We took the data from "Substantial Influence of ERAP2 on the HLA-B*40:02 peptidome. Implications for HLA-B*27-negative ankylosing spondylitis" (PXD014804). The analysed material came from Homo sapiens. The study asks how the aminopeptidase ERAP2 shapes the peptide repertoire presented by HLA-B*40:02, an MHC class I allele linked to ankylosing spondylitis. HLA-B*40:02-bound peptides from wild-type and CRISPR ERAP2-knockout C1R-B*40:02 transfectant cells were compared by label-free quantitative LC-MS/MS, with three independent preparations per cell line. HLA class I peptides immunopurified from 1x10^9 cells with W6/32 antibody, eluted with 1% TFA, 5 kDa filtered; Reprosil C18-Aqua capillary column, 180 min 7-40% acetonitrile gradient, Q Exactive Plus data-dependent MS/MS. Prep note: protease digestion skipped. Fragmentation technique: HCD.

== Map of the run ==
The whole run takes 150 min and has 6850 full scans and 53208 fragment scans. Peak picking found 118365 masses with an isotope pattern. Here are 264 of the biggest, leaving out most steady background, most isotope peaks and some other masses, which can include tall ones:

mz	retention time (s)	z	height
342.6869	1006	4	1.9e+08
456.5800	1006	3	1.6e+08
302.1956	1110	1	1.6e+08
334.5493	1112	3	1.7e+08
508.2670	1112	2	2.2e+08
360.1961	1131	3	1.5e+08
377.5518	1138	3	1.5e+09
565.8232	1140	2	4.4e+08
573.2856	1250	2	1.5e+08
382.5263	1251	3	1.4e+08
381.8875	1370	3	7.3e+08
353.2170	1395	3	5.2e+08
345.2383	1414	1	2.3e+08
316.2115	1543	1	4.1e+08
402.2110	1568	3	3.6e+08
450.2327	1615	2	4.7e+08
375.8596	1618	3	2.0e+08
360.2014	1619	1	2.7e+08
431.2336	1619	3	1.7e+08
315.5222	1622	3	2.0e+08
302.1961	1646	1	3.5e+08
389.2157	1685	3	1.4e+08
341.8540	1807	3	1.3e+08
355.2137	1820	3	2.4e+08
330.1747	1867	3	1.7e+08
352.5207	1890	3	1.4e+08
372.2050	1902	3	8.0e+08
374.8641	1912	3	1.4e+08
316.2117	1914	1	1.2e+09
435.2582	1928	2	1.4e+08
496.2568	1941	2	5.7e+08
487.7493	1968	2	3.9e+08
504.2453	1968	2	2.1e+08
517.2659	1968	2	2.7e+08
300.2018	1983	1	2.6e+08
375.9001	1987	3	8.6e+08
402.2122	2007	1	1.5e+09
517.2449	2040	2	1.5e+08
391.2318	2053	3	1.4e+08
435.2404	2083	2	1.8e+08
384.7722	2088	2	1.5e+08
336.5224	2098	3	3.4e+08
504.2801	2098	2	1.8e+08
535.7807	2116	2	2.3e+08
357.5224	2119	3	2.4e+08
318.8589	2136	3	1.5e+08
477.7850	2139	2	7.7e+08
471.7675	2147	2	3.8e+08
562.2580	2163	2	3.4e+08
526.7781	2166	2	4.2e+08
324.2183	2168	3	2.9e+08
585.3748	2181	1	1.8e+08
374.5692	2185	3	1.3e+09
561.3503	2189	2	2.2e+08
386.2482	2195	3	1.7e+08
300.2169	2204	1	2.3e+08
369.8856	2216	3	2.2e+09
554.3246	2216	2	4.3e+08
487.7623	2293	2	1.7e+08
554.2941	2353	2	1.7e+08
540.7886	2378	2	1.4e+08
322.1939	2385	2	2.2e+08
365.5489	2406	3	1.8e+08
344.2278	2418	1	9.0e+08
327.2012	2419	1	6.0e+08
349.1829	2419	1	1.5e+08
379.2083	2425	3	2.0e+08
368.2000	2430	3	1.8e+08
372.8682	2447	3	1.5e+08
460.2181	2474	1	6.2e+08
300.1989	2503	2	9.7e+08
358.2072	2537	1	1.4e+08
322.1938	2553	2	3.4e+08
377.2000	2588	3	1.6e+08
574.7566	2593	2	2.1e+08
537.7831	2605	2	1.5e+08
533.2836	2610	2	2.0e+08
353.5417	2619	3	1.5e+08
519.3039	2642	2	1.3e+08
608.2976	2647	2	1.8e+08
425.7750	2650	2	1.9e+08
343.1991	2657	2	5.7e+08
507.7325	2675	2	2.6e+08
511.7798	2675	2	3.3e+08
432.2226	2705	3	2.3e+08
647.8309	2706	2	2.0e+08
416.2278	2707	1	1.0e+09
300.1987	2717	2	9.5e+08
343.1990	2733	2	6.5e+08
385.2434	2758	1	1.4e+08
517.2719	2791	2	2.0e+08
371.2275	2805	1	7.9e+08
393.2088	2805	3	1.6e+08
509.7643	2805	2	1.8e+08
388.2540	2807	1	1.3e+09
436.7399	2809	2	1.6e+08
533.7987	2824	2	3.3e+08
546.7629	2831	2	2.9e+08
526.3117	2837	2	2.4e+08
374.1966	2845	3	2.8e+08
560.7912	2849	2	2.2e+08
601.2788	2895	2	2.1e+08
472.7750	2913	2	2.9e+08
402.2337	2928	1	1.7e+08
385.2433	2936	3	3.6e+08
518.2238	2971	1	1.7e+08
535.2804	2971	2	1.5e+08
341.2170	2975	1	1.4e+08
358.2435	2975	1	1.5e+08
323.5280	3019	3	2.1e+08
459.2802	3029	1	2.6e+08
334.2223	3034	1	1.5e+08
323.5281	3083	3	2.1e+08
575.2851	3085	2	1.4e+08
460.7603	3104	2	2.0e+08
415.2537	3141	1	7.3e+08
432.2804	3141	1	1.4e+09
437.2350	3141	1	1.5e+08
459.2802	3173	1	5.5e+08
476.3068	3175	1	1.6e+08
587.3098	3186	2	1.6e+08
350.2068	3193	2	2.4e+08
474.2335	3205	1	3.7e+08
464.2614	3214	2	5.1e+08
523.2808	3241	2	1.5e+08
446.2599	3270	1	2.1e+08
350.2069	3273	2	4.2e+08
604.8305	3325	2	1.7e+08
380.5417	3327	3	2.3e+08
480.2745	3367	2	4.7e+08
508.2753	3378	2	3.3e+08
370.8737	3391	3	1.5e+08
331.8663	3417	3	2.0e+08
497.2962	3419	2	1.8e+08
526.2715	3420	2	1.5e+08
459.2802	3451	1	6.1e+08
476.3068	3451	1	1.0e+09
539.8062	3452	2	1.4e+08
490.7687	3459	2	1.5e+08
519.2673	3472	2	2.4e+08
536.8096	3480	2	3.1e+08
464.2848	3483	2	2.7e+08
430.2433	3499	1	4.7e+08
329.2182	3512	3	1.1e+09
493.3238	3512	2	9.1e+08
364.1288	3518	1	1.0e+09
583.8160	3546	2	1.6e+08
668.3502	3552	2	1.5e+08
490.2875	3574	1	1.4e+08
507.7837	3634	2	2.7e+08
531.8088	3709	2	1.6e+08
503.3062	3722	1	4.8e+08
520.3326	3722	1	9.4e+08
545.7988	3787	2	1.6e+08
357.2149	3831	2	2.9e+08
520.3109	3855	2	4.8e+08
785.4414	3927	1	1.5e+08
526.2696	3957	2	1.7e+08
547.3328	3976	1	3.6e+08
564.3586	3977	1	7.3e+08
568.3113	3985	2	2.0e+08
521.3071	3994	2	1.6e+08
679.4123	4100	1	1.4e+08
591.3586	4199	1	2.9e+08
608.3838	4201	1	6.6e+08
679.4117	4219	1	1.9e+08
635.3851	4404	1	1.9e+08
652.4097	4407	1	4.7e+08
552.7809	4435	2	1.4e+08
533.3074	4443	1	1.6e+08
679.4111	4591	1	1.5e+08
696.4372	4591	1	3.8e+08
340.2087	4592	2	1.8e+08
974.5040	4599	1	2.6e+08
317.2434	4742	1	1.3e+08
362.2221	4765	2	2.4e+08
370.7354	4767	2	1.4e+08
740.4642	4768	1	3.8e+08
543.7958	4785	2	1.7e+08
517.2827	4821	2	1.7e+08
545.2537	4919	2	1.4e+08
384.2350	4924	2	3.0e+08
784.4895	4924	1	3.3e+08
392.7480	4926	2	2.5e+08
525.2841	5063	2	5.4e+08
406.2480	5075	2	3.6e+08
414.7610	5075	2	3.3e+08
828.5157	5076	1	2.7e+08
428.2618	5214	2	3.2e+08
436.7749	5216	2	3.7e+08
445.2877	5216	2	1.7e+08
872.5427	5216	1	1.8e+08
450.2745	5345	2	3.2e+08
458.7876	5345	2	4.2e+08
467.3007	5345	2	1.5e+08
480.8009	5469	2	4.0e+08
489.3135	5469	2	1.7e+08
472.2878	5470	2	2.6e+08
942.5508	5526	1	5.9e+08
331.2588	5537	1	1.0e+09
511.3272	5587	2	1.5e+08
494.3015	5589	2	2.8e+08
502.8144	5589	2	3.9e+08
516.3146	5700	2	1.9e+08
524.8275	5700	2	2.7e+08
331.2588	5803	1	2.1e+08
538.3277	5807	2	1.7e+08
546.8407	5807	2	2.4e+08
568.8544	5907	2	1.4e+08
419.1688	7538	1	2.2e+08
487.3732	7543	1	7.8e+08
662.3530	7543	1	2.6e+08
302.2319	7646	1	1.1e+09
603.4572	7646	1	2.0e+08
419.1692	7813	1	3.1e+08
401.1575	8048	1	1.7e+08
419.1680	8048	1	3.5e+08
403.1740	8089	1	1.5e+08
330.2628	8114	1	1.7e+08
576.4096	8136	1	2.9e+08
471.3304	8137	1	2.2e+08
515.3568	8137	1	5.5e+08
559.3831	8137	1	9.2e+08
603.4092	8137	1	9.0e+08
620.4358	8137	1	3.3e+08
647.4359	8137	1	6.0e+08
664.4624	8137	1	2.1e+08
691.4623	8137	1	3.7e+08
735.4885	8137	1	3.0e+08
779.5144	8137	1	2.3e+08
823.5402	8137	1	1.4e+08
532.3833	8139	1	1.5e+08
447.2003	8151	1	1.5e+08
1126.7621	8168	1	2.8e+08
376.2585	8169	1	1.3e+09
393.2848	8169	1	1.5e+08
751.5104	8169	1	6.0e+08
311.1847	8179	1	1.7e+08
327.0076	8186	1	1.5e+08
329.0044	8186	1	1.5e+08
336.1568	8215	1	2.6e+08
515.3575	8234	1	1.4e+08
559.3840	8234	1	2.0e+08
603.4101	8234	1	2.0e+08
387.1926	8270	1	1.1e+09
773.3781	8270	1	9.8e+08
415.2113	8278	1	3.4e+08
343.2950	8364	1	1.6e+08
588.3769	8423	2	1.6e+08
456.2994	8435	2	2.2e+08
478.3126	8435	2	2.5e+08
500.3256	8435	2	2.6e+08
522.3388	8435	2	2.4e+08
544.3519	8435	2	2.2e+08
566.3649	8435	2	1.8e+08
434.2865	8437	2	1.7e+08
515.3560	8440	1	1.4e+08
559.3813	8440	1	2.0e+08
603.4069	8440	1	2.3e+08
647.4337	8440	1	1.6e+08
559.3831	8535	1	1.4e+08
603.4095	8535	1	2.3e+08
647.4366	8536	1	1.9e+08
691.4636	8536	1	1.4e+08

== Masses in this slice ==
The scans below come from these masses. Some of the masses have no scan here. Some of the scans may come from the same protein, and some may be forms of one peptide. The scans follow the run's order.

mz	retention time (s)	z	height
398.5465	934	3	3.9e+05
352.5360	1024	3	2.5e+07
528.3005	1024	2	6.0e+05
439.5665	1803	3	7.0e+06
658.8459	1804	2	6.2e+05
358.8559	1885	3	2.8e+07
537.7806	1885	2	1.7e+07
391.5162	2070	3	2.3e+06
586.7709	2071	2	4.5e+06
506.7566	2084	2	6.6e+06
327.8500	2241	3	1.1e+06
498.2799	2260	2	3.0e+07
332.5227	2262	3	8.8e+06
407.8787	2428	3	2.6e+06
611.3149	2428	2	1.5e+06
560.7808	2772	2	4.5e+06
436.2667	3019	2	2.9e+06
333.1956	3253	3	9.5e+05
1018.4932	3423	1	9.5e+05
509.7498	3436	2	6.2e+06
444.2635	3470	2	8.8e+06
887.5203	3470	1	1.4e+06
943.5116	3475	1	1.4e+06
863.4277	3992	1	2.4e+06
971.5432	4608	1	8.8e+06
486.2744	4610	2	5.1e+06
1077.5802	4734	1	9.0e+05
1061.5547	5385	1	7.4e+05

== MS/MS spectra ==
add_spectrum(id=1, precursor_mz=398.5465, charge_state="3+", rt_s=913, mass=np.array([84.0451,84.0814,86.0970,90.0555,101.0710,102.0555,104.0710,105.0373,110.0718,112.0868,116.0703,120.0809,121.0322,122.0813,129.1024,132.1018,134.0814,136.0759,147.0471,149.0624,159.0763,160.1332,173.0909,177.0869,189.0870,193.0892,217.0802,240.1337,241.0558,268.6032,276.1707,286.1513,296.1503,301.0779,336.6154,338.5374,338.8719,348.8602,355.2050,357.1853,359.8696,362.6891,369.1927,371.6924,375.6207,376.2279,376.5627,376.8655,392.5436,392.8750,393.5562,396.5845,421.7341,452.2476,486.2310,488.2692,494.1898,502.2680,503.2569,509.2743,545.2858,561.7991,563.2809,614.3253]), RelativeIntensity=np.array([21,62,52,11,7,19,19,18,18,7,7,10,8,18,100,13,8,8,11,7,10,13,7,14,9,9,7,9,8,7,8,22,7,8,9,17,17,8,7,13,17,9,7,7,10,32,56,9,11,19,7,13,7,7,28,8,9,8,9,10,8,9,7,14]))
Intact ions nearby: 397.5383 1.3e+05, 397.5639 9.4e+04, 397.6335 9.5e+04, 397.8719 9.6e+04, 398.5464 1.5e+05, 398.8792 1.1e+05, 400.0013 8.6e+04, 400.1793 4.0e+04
Match: REAEKQFKSA
Certainty: 0.99
From: Tetratricopeptide repeat protein 8 (TTC8, Q8TAM2)
Fragment matches:
  84.0814 imm(K-NH3)
  486.2310 b4
  286.1513 b2
  84.0451 imm(E-H2O)
  102.0555 imm(E)
  392.8750 prec-NH3^3
  614.3253 b5
  177.0869 y2
  357.1853 b3
  392.5436 prec-H2O^3
  90.0555 y1
  509.2743 b8^2
  159.0763 y2-H2O
  120.0809 imm(F)
  362.6891 b6-H2O^2
  101.0710 imm(Q)
  563.2809 y5-NH3
  112.0868 imm(R-NH3)
  371.6924 b6^2
  452.2476 y4

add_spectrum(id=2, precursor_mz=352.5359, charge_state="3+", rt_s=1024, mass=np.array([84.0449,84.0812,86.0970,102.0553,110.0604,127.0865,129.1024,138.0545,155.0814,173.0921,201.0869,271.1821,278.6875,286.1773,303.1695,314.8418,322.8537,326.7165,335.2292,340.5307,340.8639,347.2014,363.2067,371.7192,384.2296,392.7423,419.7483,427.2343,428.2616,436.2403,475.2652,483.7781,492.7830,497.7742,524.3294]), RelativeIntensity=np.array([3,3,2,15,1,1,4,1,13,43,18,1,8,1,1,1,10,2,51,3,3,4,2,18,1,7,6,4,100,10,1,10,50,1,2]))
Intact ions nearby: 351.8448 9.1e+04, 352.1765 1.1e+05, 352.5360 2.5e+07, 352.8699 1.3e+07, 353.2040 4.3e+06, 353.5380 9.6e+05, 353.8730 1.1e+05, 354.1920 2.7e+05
Match: AEADKPRRL
Certainty: 0.99
From: Ribosome biogenesis protein NOP53 (NOP53, Q9NZM5)
Fragment matches:
  428.2616 y7^2
  335.2292 y5^2
  492.7830 y8^2
  173.0921 a2
  201.0869 b2
  102.0553 imm(E)
  483.7781 y8-H2O^2
  392.7423 y6^2
  419.7483 y7-NH3^2
  84.0812 imm(K-NH3)
  84.0449 imm(E-H2O)
  524.3294 y4-NH3
  86.0970 imm(L/I)
  326.7165 y5-NH3^2
  384.2296 y6-NH3^2
  271.1821 y4^2

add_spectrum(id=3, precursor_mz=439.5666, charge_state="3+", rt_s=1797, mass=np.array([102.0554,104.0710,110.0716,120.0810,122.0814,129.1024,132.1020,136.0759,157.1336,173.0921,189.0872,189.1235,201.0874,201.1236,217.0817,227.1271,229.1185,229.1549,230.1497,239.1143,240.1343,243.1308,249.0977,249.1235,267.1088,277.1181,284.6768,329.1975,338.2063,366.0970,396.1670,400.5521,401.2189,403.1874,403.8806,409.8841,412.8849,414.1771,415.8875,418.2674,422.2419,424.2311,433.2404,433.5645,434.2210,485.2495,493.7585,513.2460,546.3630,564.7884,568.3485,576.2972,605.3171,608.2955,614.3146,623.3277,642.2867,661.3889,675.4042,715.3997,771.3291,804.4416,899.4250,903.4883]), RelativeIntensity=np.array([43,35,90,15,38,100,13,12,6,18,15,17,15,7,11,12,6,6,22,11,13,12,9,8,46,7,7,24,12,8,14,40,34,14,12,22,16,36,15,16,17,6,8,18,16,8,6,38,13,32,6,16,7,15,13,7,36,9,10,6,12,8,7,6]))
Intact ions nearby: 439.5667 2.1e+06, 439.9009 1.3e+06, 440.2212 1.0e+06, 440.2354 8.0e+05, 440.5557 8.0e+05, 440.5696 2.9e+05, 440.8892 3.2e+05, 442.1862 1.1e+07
Match: HEFVEEKTKVA
Certainty: 0.99
From: SUMO-activating enzyme subunit 1 (SAE1, Q9UBE0)
Fragment matches:
  110.0716 imm(H)
  267.1088 b2
  102.0554 imm(E)
  513.2460 b4
  414.1771 b3
  642.2867 b5
  564.7884 b9^2
  329.1975 y6-H2O^2
  230.1497 int KT
  433.5645 prec-H2O^3
  189.1235 y2
  418.2674 y4
  120.0810 imm(F)
  396.1670 b3-H2O
  546.3630 y5
  614.3146 b10^2
  338.2063 y6^2
  771.3291 b6
  239.1143 a2
  675.4042 y6
  249.0977 b2-H2O
  249.1235 int EF-CO
  485.2495 a4
  804.4416 y7
  899.4250 b7
  605.3171 b10-H2O^2
  201.1236 y4-NH3^2
  277.1181 int EF
  229.1185 int VE

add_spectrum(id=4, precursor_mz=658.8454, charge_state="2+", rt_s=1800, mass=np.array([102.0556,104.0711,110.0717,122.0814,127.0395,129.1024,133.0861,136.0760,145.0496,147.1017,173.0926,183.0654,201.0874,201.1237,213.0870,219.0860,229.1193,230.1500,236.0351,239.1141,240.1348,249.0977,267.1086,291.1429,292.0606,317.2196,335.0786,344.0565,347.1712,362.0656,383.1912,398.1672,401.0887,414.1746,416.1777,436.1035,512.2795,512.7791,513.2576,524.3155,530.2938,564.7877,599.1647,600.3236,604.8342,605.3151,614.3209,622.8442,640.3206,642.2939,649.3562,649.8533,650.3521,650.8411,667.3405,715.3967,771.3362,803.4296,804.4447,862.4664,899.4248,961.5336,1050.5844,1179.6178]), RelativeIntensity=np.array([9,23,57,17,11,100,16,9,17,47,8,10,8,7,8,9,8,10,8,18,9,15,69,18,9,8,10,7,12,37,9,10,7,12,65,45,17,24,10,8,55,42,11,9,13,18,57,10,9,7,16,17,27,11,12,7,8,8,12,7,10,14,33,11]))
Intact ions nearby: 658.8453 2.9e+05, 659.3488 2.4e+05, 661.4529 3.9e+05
Same neutral mass as scan 3, at another charge and at about the same time. Recurring here: scan 3's b2, b3, b5, b6, b7, b9^2, b10^2 and y7.
Match: HEFVEEKTKVA
Certainty: 0.99
From: SUMO-activating enzyme subunit 1 (SAE1, Q9UBE0)
Fragment matches:
  267.1086 b2
  614.3209 b10^2
  110.0717 imm(H)
  564.7877 b9^2
  1050.5844 y9
  605.3151 b10-H2O^2
  239.1141 a2
  249.0977 b2-H2O
  414.1746 b3
  804.4447 y7
  1179.6178 y10
  899.4248 b7
  102.0556 imm(E)
  317.2196 y3
  771.3362 b6
  642.2939 b5

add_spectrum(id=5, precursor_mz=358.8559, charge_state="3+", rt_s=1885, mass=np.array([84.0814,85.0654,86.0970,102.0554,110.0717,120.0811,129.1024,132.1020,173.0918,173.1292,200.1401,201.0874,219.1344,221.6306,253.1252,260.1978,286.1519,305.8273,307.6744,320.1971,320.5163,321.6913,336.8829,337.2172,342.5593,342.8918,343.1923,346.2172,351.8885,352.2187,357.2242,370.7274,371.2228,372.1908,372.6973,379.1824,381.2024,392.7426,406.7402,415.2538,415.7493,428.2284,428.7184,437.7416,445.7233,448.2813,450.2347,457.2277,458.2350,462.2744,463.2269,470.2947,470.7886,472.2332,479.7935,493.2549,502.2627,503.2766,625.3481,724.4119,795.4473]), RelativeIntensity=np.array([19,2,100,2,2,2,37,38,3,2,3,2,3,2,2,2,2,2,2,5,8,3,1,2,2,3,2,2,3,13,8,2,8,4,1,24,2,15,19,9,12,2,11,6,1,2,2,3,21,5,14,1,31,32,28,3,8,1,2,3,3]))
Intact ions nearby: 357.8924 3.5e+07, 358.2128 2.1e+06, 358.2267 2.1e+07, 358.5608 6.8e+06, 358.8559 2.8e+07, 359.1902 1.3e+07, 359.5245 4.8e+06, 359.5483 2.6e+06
Match: AEERRDVSL
Certainty: 0.90
From: DNA mismatch repair protein Msh6 (MSH6, P52701)
Fragment matches:
  86.0970 imm(L/I)
  132.1020 y1
  472.2332 b8^2
  379.1824 b6^2
  458.2350 int RDVS
  463.2269 b8-H2O^2
  428.7184 b7^2
  502.2627 y8^2
  437.7416 y7^2
  173.0918 a2
  493.2549 y8-H2O^2
  219.1344 y2
  102.0554 imm(E)
  286.1519 int ER
  201.0874 b2

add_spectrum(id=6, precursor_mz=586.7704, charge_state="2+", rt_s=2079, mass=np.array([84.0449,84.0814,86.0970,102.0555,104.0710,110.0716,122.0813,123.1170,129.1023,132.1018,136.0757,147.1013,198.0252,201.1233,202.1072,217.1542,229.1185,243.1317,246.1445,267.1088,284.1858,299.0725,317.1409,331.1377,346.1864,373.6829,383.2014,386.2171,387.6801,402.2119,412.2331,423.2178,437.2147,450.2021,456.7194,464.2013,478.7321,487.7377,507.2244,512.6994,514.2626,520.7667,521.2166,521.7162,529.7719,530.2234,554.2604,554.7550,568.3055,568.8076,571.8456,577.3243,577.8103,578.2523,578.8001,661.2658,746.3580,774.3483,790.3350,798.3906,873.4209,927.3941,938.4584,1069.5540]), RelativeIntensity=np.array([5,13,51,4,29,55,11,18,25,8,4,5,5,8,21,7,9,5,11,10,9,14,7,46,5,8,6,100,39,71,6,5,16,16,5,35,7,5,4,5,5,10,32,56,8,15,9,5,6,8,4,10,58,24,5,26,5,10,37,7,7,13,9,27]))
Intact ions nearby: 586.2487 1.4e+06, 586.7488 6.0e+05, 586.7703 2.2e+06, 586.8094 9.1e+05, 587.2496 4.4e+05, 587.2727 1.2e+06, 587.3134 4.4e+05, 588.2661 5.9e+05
Match: REYEPDHNL
Certainty: 0.99
From: Zinc finger protein 343 (ZNF343, Q6P1L6)
Fragment matches:
  110.0716 imm(H)
  86.0970 imm(L/I)
  790.3350 b6
  464.2013 b7^2
  521.2166 b8^2
  578.2523 b4
  927.3941 b7
  246.1445 y2
  229.1185 y2-NH3
  132.1018 y1
  383.2014 y3
  84.0449 imm(E-H2O)
  136.0757 imm(Y)
  102.0555 imm(E)

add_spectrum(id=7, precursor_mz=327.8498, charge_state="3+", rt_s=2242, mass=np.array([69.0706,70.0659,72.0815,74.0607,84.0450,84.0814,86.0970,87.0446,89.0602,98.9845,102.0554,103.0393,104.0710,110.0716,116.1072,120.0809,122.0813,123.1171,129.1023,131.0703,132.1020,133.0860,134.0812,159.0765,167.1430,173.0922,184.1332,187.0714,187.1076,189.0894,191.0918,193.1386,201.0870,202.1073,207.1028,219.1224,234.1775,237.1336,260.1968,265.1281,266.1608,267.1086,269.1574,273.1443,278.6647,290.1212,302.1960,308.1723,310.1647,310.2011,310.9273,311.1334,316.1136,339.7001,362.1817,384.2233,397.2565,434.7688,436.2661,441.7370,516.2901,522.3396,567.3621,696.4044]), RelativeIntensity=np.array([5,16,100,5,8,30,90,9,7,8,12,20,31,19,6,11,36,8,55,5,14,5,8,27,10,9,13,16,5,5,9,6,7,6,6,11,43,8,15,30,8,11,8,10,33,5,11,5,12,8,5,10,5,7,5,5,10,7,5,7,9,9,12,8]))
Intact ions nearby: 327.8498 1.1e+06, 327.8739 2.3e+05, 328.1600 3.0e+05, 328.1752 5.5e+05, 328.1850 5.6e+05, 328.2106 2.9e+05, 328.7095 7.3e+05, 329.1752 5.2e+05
Match: VDAEAVHKL
Certainty: 0.99
From: DNA mismatch repair protein Msh6 (MSH6, P52701)
Fragment matches:
  72.0815 imm(V)
  86.0970 imm(L/I)
  84.0814 imm(K-NH3)
  110.0716 imm(H)
  260.1968 y2
  132.1020 y1
  102.0554 imm(E)
  567.3621 y5
  397.2565 y3
  84.0450 imm(E-H2O)
  696.4044 y6
  441.7370 y8^2
  339.7001 y6-H2O^2
  436.2661 int AVHK
  187.1076 a2
  384.2233 y7^2
  316.1136 int DAE
  308.1723 int AVH

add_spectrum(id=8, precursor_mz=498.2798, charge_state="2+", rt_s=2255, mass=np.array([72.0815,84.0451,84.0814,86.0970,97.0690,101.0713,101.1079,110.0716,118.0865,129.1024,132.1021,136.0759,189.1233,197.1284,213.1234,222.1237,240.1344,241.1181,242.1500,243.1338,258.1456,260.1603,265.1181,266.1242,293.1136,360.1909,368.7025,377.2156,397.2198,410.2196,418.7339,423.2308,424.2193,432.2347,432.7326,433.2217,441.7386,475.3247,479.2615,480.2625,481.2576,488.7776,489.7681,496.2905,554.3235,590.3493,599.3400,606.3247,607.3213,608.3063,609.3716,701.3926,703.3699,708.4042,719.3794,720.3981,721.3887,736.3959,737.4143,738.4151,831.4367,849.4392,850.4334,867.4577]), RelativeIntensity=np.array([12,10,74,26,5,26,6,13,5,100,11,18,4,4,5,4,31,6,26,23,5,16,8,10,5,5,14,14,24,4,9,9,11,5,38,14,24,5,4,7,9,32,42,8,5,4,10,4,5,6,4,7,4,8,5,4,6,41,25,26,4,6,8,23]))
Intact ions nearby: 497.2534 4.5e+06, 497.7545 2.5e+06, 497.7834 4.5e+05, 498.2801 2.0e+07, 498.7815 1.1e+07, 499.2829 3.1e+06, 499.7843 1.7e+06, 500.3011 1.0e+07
Match: KEEIVHQL
Certainty: 0.99
From: Adenylate kinase isoenzyme 6 (AK6, Q9Y3D8)
Fragment matches:
  84.0814 imm(K-NH3)
  489.7681 prec-NH3^2
  736.3959 b6
  432.7326 b7^2
  240.1344 b2-H2O
  86.0970 imm(L/I)
  738.4151 y6
  242.1500 y2-H2O
  101.0713 imm(Q)
  397.2198 y3
  243.1338 y2-NH3
  867.4577 y7
  260.1603 y2
  368.7025 b6^2
  110.0716 imm(H)
  72.0815 imm(V)
  132.1021 y1
  424.2193 b7-NH3^2
  599.3400 b5
  84.0451 imm(E-H2O)
  266.1242 int HQ
  850.4334 y7-NH3
  708.4042 a6
  496.2905 y4
  849.4392 y7-H2O
  101.1079 a1
  721.3887 y6-NH3
  241.1181 b2-NH3
  360.1909 b6-NH3^2
  258.1456 b2
  719.3794 b6-NH3
  479.2615 y4-NH3
  609.3716 y5
  720.3981 y6-H2O

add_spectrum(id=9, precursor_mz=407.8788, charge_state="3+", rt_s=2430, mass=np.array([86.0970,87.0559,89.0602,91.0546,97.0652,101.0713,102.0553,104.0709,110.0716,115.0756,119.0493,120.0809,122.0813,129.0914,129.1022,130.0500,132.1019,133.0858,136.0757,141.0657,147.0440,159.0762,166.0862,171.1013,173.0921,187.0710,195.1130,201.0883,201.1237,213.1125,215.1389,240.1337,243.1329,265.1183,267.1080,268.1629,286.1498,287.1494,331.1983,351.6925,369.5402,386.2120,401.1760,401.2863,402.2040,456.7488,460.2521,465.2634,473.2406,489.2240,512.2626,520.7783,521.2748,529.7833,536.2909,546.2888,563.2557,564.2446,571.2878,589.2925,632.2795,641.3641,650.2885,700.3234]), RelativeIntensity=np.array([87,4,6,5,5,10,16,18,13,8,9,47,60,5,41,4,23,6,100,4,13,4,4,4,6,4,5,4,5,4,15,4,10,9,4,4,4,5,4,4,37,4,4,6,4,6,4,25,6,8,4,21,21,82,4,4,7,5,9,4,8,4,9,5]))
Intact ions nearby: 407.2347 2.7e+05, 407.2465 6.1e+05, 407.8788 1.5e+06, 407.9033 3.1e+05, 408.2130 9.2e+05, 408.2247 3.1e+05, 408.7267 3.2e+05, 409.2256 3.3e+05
Match: YERDQERIL
Certainty: 0.99
From: Regulator of nonsense transcripts 3B (UPF3B, Q9BZI7)
Fragment matches:
  136.0757 imm(Y)
  86.0970 imm(L/I)
  529.7833 y8^2
  465.2634 y7^2
  132.1019 y1
  521.2748 y8-NH3^2
  520.7783 y8-H2O^2
  102.0553 imm(E)
  101.0713 imm(Q)
  265.1183 a2
  489.2240 b7^2
  401.2863 y3
  456.7488 y7-NH3^2
  564.2446 b4
  401.1760 int ERD
  641.3641 y5-NH3
  286.1498 int ER
  402.2040 prec-NH3^3

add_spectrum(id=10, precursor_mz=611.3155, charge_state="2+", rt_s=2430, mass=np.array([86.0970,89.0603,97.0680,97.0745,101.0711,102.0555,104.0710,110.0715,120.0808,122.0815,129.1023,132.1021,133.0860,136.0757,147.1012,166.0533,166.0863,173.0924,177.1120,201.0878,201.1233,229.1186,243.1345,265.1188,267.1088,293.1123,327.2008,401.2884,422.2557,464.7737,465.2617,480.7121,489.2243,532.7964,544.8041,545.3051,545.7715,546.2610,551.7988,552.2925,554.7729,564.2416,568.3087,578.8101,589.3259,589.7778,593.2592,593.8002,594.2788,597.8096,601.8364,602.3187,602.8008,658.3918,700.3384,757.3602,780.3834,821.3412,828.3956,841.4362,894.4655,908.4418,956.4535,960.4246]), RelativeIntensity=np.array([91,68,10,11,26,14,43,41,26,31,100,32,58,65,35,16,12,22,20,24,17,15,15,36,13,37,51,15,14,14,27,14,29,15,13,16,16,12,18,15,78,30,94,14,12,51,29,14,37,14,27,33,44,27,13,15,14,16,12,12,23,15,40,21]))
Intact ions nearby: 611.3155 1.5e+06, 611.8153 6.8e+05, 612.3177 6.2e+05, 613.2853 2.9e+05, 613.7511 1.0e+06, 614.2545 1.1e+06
Same neutral mass as scan 9, at another charge and at about the same time. The peaks in common include that scan's b4, b7^2, y1, y3 and y7^2.
Match: YERDQERIL
Certainty: 0.95
From: Regulator of nonsense transcripts 3B (UPF3B, Q9BZI7)
Fragment matches:
  86.0970 imm(L/I)
  136.0757 imm(Y)
  602.8008 prec-NH3^2
  293.1123 b2
  265.1188 a2
  602.3187 prec-H2O^2
  132.1021 y1
  564.2416 b4
  489.2243 b7^2
  658.3918 y5
  465.2617 y7^2
  101.0711 imm(Q)
  960.4246 b7-NH3
  545.7715 b8^2
  821.3412 b6
  401.2884 y3
  102.0555 imm(E)
  480.7121 b7-NH3^2

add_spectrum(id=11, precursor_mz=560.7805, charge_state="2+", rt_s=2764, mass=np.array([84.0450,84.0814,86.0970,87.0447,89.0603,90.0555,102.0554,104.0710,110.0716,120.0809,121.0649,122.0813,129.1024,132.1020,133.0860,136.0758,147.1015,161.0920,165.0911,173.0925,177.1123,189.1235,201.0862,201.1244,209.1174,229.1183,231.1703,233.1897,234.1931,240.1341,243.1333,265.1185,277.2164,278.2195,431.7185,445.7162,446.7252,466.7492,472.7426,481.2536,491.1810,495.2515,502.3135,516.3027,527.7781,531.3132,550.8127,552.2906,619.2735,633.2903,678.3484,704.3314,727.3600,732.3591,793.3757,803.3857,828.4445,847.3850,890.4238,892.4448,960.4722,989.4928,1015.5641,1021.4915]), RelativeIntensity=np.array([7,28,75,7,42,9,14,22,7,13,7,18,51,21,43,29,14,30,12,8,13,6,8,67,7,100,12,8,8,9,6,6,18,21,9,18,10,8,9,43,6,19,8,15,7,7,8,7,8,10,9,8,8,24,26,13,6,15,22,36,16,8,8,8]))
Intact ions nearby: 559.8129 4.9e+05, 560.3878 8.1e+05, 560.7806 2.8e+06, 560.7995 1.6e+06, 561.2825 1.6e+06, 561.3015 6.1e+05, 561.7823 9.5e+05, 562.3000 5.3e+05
Match: VEVDM(ox)EKIAA
Certainty: 0.99
From: SWI/SNF-related matrix-associated actin-dependent regulator of chromatin subfamily E member 1 (SMARCE1, Q969G3)
Fragment matches:
  229.1183 b2
  86.0970 imm(L/I)
  201.1244 a2
  892.4448 y8
  161.0920 y2
  84.0814 imm(K-NH3)
  793.3757 y7
  960.4722 b8
  847.3850 b7
  102.0554 imm(E)
  446.7252 y8^2
  678.3484 y6
  90.0555 y1
  1021.4915 y9
  531.3132 y5
  84.0450 imm(E-H2O)
  491.1810 int EVDM(ox)
  828.4445 y8-CH4SO

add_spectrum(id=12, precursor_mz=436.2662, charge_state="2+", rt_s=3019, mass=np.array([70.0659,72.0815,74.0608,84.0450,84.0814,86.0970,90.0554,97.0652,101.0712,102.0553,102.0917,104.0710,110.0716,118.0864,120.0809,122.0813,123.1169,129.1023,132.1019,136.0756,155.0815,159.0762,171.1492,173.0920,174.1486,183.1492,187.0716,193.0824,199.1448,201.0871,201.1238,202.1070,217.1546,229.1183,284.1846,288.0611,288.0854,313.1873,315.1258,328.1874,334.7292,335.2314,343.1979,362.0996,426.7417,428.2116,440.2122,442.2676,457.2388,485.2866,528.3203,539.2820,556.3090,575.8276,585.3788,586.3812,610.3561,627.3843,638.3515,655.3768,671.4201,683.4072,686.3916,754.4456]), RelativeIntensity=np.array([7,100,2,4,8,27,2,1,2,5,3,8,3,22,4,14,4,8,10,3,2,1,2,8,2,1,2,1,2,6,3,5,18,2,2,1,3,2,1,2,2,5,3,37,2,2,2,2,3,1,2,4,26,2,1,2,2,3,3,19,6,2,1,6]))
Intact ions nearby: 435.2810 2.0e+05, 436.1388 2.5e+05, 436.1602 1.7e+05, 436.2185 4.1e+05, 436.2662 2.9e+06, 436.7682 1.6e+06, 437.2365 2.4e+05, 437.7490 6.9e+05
Match: KDVNVVVV
Certainty: 0.95
From: U4/U6 small nuclear ribonucleoprotein Prp3 (PRPF3, O43395)
Fragment matches:
  72.0815 imm(V)
  556.3090 b5
  118.0864 y1
  655.3768 b6
  217.1546 y2
  84.0814 imm(K-NH3)
  754.4456 b7
  539.2820 b5-NH3
  457.2388 b4
  638.3515 b6-NH3
  627.3843 a6
  343.1979 b3
  313.1873 int VNV
  428.2116 int DVNV
  440.2122 b4-NH3
  199.1448 y2-H2O

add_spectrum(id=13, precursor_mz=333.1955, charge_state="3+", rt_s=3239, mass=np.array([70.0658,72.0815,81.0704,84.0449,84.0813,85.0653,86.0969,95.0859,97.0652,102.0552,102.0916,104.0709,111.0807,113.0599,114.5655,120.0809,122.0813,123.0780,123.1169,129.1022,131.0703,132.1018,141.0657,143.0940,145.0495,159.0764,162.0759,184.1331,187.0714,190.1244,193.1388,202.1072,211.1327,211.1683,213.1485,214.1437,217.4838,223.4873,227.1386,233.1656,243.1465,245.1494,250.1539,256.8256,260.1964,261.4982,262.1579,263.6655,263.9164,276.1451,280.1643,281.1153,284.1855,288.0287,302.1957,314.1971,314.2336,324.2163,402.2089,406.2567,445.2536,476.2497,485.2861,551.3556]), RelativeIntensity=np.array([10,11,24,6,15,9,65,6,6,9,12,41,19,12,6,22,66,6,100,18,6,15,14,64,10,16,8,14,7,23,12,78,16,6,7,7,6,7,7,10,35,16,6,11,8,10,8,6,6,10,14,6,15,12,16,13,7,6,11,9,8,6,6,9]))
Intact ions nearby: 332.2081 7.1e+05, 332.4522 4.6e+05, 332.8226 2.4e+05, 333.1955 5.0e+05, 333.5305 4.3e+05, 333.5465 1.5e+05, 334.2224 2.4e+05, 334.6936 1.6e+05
Match: GEFLYKKL
Certainty: 0.90
From: Cohesin subunit SA-2 (STAG2, Q8N3U4)
Fragment matches:
  86.0969 imm(L/I)
  120.0809 imm(F)
  159.0764 a2
  132.1018 y1
  84.0813 imm(K-NH3)
  102.0552 imm(E)
  551.3556 y4
  406.2567 y6^2
  260.1964 y2
  187.0714 b2
  84.0449 imm(E-H2O)

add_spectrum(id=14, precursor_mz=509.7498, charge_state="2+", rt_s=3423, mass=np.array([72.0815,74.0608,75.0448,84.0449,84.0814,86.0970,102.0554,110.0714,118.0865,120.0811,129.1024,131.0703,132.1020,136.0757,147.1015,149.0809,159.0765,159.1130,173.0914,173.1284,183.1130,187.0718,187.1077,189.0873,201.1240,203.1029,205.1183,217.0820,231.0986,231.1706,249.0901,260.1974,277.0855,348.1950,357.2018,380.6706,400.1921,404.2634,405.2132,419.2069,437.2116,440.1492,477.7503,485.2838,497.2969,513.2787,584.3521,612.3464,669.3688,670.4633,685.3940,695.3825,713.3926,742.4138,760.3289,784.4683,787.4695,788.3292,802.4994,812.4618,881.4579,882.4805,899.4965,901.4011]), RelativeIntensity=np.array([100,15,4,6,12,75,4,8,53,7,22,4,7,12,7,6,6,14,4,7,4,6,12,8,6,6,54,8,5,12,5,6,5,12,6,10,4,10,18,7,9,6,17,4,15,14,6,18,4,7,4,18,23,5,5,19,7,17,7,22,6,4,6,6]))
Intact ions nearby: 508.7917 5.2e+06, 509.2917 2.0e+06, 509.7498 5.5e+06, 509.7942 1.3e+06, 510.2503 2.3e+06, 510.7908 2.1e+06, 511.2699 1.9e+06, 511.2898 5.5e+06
Match: M(ox)EYKGYLV
Certainty: 0.98
From: Small nuclear ribonucleoprotein F (SNRPF, P62306)
Fragment matches:
  72.0815 imm(V)
  86.0970 imm(L/I)
  118.0865 y1
  477.7503 prec-CH4SO^2
  788.3292 b6
  231.1706 y2
  84.0814 imm(K-NH3)
  136.0757 imm(Y)
  440.1492 b3
  84.0449 imm(E-H2O)
  249.0901 a2
  742.4138 y6
  277.0855 b2
  760.3289 a6
  102.0554 imm(E)

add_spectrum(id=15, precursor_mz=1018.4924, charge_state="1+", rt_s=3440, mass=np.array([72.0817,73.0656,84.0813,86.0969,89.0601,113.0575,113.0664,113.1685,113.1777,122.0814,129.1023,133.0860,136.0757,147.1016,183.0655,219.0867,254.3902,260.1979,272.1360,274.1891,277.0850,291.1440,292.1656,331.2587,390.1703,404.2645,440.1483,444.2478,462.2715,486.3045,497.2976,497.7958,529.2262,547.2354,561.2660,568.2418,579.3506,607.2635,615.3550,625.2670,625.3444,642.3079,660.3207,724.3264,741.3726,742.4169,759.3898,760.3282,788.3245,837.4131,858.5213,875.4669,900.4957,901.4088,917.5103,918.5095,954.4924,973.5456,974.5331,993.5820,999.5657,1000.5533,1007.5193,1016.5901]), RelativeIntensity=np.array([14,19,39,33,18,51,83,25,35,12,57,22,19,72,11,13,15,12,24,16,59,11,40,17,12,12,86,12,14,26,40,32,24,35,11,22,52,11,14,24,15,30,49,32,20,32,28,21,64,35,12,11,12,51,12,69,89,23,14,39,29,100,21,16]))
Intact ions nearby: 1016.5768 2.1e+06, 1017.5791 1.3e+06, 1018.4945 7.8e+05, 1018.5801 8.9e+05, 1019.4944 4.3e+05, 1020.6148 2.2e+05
Same neutral mass as scan 14, in a different charge state and at about the same time. Recurring here: that scan's b2, b3, b6 and y6.
Match: M(ox)EYKGYLV
Certainty: 0.99
From: Small nuclear ribonucleoprotein F (SNRPF, P62306)
Fragment matches:
  954.4924 prec-CH4SO
  440.1483 b3
  788.3245 b6
  277.0850 b2
  579.3506 y5
  901.4088 b7
  84.0813 imm(K-NH3)
  837.4131 b7-CH4SO
  86.0969 imm(L/I)
  742.4169 y6
  724.3264 b6-CH4SO
  625.2670 b5
  568.2418 b4
  760.3282 a6
  136.0757 imm(Y)
  462.2715 int KGYL
  72.0817 imm(V)
  561.2660 b5-CH4SO
  607.2635 b5-H2O

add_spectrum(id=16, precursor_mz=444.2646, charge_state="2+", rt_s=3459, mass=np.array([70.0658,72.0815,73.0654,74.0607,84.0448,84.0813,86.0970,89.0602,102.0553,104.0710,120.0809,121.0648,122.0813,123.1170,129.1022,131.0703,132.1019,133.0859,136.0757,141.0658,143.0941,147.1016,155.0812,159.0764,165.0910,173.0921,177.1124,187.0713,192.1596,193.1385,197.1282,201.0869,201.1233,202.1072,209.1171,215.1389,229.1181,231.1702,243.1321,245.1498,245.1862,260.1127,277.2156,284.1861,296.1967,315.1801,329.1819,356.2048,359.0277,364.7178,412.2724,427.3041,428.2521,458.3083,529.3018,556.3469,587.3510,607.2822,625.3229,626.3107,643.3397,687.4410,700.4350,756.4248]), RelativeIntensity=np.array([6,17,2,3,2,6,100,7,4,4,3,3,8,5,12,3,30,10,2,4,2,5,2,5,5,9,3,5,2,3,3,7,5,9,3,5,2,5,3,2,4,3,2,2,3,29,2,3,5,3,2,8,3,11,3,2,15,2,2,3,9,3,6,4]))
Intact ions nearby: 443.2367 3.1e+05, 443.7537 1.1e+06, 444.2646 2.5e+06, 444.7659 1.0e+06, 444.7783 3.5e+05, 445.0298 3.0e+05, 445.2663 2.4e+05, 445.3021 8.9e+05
Match: AEKVTNLL
Certainty: 0.90
Competing matches: AEKVSQLL, probability 0.05
From: Cohesin subunit SA-2 (STAG2, Q8N3U4)
Fragment matches for the leading candidate:
  86.0970 imm(L/I)
  132.1019 y1
  72.0815 imm(V)
  173.0921 a2
  643.3397 b6
  201.0869 b2
  84.0813 imm(K-NH3)
  201.1233 int VT
  102.0553 imm(E)
  756.4248 b7
  245.1862 y2
  687.4410 y6
  428.2521 b4
  74.0607 imm(T)
  529.3018 b5
  626.3107 b6-NH3
  84.0448 imm(E-H2O)
  329.1819 b3

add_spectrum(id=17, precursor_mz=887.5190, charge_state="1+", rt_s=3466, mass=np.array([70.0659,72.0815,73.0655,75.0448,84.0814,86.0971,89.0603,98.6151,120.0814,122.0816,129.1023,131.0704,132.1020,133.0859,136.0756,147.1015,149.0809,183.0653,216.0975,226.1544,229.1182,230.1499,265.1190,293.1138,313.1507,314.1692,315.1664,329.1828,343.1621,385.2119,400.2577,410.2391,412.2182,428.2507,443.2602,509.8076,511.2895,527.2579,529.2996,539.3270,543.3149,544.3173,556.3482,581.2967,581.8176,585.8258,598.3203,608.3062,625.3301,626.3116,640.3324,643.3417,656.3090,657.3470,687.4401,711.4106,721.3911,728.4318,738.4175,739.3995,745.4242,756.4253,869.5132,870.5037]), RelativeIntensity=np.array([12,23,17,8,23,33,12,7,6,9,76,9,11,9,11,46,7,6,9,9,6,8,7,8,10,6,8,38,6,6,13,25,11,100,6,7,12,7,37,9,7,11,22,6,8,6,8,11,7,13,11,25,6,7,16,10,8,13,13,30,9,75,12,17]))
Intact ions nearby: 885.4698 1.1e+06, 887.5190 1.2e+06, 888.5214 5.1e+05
The same neutral mass as scan 16, in a different charge state and at about the same time. The peaks in common include that scan's b3, b4, b5, b6, b7, y1 and y6.
Match: AEKVTNLL
Certainty: 0.99
From: Cohesin subunit SA-2 (STAG2, Q8N3U4)
Fragment matches:
  428.2507 b4
  756.4253 b7
  329.1828 b3
  529.2996 b5
  86.0971 imm(L/I)
  739.3995 b7-NH3
  643.3417 b6
  410.2391 b4-H2O
  72.0815 imm(V)
  84.0814 imm(K-NH3)
  687.4401 y6
  738.4175 b7-H2O
  728.4318 a7
  400.2577 a4
  626.3116 b6-NH3
  511.2895 b5-H2O
  869.5132 prec-H2O
  132.1020 y1
  216.0975 int TN
  315.1664 int VTN
  625.3301 b6-H2O
  443.2602 int KVTN

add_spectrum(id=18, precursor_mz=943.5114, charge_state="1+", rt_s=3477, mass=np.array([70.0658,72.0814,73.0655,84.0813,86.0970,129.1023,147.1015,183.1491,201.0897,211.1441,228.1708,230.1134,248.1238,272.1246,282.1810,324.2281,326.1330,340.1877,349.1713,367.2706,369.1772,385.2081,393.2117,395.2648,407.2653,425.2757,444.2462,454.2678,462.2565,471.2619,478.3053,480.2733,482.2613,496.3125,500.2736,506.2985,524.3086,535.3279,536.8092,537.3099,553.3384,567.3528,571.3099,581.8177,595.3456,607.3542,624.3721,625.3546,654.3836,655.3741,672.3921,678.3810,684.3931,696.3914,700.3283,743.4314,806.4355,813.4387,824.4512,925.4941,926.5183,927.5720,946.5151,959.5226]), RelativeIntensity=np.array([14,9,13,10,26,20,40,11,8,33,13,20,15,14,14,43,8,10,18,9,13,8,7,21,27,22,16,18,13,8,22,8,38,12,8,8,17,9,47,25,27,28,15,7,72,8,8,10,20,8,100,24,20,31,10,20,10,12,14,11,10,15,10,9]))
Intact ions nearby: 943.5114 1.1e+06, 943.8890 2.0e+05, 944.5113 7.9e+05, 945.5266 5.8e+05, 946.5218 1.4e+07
Match: AEAPLLTQT
Certainty: 0.99
From: Sodium channel modifier 1 (SCNM1, Q9BWG6)
Fragment matches:
  672.3921 y6
  595.3456 b6
  324.2281 int PLL
  482.2613 b5
  211.1441 int PL
  696.3914 b7
  567.3528 a6
  553.3384 int PLLTQ
  86.0970 imm(L/I)
  678.3810 b7-H2O
  425.2757 int PLLT
  395.2648 int APLL
  230.1134 y2-H2O
  743.4314 y7
  654.3836 y6-H2O
  349.1713 y3
  454.2678 a5
  444.2462 y4-H2O
  248.1238 y2
  282.1810 int APL
  70.0658 imm(P)
  824.4512 b8
  272.1246 b3
  462.2565 y4
  369.1772 b4
  183.1491 int PL-CO
  925.4941 prec-H2O
  806.4355 b8-H2O
  201.0897 b2

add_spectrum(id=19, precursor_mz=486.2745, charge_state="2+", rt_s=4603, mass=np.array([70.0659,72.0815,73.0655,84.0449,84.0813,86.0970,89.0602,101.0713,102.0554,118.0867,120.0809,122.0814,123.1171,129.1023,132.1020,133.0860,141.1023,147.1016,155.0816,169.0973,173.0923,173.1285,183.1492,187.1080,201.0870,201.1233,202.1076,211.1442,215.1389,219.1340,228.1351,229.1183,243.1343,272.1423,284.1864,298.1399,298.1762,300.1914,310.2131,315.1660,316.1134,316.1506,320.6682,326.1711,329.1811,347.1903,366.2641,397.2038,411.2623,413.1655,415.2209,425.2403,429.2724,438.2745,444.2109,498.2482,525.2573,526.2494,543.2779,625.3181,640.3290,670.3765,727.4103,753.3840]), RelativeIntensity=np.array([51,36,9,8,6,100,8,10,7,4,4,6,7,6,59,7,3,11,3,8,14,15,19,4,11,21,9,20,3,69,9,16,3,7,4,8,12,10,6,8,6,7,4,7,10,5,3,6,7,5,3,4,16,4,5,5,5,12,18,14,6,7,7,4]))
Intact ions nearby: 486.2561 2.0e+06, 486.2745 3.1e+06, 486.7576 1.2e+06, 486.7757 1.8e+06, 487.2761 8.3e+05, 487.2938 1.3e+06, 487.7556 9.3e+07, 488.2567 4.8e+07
Match: VESVQPLSL
Certainty: 0.99
From: Ran guanine nucleotide release factor (RANGRF, Q9HD47)
Fragment matches:
  86.0970 imm(L/I)
  219.1340 y2
  132.1020 y1
  70.0659 imm(P)
  72.0815 imm(V)
  201.1233 a2
  211.1442 int PL
  183.1492 int PL-CO
  543.2779 b5
  229.1183 b2
  429.2724 y4
  298.1762 int PLS
  526.2494 b5-NH3
  101.0713 imm(Q)
  228.1351 int VQ
  315.1660 int SVQ
  169.0973 int SV-H2O
  84.0449 imm(E-H2O)
  298.1399 b3-H2O
  102.0554 imm(E)
  411.2623 y4-H2O
  316.1506 b3
  640.3290 b6
  397.2038 b4-H2O
  444.2109 int ESVQ
  187.1080 int SV
  438.2745 int VQPL
  415.2209 b4

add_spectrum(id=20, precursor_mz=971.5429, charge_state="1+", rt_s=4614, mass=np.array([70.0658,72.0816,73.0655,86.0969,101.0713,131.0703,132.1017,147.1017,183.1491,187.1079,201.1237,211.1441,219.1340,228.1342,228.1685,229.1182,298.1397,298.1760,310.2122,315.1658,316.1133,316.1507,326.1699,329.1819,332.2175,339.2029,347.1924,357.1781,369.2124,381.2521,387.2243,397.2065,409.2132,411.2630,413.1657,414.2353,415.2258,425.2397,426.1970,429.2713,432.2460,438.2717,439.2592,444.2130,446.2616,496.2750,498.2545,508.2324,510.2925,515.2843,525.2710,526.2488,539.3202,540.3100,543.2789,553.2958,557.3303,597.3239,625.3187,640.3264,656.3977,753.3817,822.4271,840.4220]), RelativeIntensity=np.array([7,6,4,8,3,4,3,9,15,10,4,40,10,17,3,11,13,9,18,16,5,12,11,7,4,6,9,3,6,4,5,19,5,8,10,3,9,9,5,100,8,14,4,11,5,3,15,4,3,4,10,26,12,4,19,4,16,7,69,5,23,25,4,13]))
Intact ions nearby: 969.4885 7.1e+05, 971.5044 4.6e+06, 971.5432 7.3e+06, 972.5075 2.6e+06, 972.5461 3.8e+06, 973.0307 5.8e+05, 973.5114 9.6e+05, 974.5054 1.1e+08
Same neutral mass as scan 19, in a different charge state and at about the same time. Recurring here: scan 19's b2, b3, b5, b6, y1, y2 and y4.
Match: VESVQPLSL
Certainty: 0.99
From: Ran guanine nucleotide release factor (RANGRF, Q9HD47)
Fragment matches:
  429.2713 y4
  211.1441 int PL
  526.2488 b5-NH3
  656.3977 y6
  543.2789 b5
  397.2065 b4-H2O
  228.1342 int VQ
  315.1658 int SVQ
  557.3303 y5
  183.1491 int PL-CO
  438.2717 int VQPL
  539.3202 y5-H2O
  316.1507 b3
  229.1182 b2
  187.1079 int SV
  219.1340 y2
  525.2710 b5-H2O
  298.1760 int PLS
  411.2630 y4-H2O
  86.0969 imm(L/I)
  70.0658 imm(P)
  72.0816 imm(V)
  339.2029 int QPL
  640.3264 b6
  201.1237 a2
  515.2843 a5
  332.2175 y3
  132.1017 y1
  101.0713 imm(Q)
Probably mixed in: AEDPLVQSL, 1+, precursor 971.50. Ions: b3 316.1133, y3 347.1924, b4 413.1657, y4 446.2616, b6 625.3187, b7 753.3817

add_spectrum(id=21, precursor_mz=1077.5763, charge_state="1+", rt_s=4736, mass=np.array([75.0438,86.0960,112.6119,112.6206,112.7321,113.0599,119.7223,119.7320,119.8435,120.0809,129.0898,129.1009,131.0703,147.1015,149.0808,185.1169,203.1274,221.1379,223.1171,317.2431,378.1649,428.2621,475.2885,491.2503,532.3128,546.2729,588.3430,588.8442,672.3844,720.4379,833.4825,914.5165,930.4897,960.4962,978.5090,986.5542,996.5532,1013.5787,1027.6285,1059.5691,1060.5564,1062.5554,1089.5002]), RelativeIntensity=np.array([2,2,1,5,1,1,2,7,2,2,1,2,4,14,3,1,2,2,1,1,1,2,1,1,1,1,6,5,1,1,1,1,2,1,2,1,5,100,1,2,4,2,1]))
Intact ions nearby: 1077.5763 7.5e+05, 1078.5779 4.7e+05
Match: REM(ox)IPFAVV
Certainty: 0.90
From: Septin-9 (SEPTIN9, Q9UHD8)
Fragment matches:
  1013.5787 prec-CH4SO
  1060.5564 prec-NH3
  1059.5691 prec-H2O
  86.0960 imm(L/I)
  120.0809 imm(F)
  546.2729 b4
  960.4962 b8
  532.3128 y5

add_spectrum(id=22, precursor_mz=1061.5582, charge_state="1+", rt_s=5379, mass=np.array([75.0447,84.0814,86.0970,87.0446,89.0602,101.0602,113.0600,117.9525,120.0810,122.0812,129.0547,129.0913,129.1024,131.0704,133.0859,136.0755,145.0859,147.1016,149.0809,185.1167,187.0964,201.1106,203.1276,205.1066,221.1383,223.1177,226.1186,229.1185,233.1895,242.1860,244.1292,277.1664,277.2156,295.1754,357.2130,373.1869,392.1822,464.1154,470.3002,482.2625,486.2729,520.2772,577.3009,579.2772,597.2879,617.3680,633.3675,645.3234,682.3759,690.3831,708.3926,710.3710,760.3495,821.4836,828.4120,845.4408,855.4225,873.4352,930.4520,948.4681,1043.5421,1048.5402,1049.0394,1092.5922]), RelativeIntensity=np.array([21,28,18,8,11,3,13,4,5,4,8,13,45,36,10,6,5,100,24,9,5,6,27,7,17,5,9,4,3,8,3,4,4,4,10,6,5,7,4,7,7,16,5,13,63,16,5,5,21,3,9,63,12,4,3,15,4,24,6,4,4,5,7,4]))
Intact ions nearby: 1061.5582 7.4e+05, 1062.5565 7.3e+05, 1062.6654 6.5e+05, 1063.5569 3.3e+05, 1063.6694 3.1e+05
Match: (pyro)-QEIKDIYGL
Certainty: 0.90
From: Lipid droplet-associated hydrolase (LDAH, Q9H6V9)
Fragment matches:
  597.2879 b5
  710.3710 b6
  84.0814 imm(K-NH3)
  873.4352 b7
  682.3759 a6
  86.0970 imm(L/I)
  520.2772 int KDIY
  845.4408 a7
  579.2772 b5-H2O
  357.2130 int IKD
  708.3926 y6
  482.2625 b4
  930.4520 b8
  136.0755 imm(Y)
  392.1822 int DIY
  1043.5421 prec-H2O
  470.3002 int IKDI
  855.4225 b7-H2O
  821.4836 y7
  690.3831 y6-H2O

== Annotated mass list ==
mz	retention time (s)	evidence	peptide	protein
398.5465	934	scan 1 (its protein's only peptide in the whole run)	REAEKQFKSA	TTC8 (rests on one peptide)
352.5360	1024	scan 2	AEADKPRRL	NOP53
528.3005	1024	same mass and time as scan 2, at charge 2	AEADKPRRL	NOP53
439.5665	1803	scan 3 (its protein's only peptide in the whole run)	HEFVEEKTKVA	SAE1 (rests on one peptide)
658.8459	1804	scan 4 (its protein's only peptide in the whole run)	HEFVEEKTKVA	SAE1 (rests on one peptide)
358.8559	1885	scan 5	AEERRDVSL	MSH6
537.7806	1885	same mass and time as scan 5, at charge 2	AEERRDVSL	MSH6
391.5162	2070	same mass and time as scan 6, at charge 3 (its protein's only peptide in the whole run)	REYEPDHNL	ZNF343 (rests on one peptide)
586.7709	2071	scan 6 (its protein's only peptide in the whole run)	REYEPDHNL	ZNF343 (rests on one peptide)
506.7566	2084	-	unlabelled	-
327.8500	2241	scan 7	VDAEAVHKL	MSH6
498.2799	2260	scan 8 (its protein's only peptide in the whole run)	KEEIVHQL	AK6 (rests on one peptide)
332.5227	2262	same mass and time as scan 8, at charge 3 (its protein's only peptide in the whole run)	KEEIVHQL	AK6 (rests on one peptide)
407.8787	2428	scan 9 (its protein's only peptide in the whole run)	YERDQERIL	UPF3B (rests on one peptide)
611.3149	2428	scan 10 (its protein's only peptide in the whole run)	YERDQERIL	UPF3B (rests on one peptide)
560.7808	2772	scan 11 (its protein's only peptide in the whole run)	VEVDM(ox)EKIAA	SMARCE1 (rests on one peptide)
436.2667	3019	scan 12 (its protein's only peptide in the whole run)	KDVNVVVV	PRPF3 (rests on one peptide)
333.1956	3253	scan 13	GEFLYKKL	STAG2
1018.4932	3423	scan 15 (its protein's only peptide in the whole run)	M(ox)EYKGYLV	SNRPF (rests on one peptide)
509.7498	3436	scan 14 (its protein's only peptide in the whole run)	M(ox)EYKGYLV	SNRPF (rests on one peptide)
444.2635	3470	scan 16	AEKVTNLL	STAG2
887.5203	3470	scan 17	AEKVTNLL	STAG2
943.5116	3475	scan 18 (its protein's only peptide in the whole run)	AEAPLLTQT	SCNM1 (rests on one peptide)
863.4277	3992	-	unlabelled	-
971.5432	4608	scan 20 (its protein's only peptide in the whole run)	VESVQPLSL	RANGRF (rests on one peptide)
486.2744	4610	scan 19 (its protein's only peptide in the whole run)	VESVQPLSL	RANGRF (rests on one peptide)
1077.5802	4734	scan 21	REM(ox)IPFAVV	SEPTIN9
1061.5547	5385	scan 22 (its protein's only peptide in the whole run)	(pyro)-QEIKDIYGL	LDAH (rests on one peptide)

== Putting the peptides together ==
- Scans 5 and 7: 2 peptides of DNA mismatch repair protein Msh6 (MSH6, P52701). These scans cover residues 1021-1029 and 1345-1353 of its 1360 residues.
- Scans 13, 16 and 17: 2 peptides of Cohesin subunit SA-2 (STAG2, Q8N3U4). These scans cover residues 429-436 and 582-589 of its 1231 residues.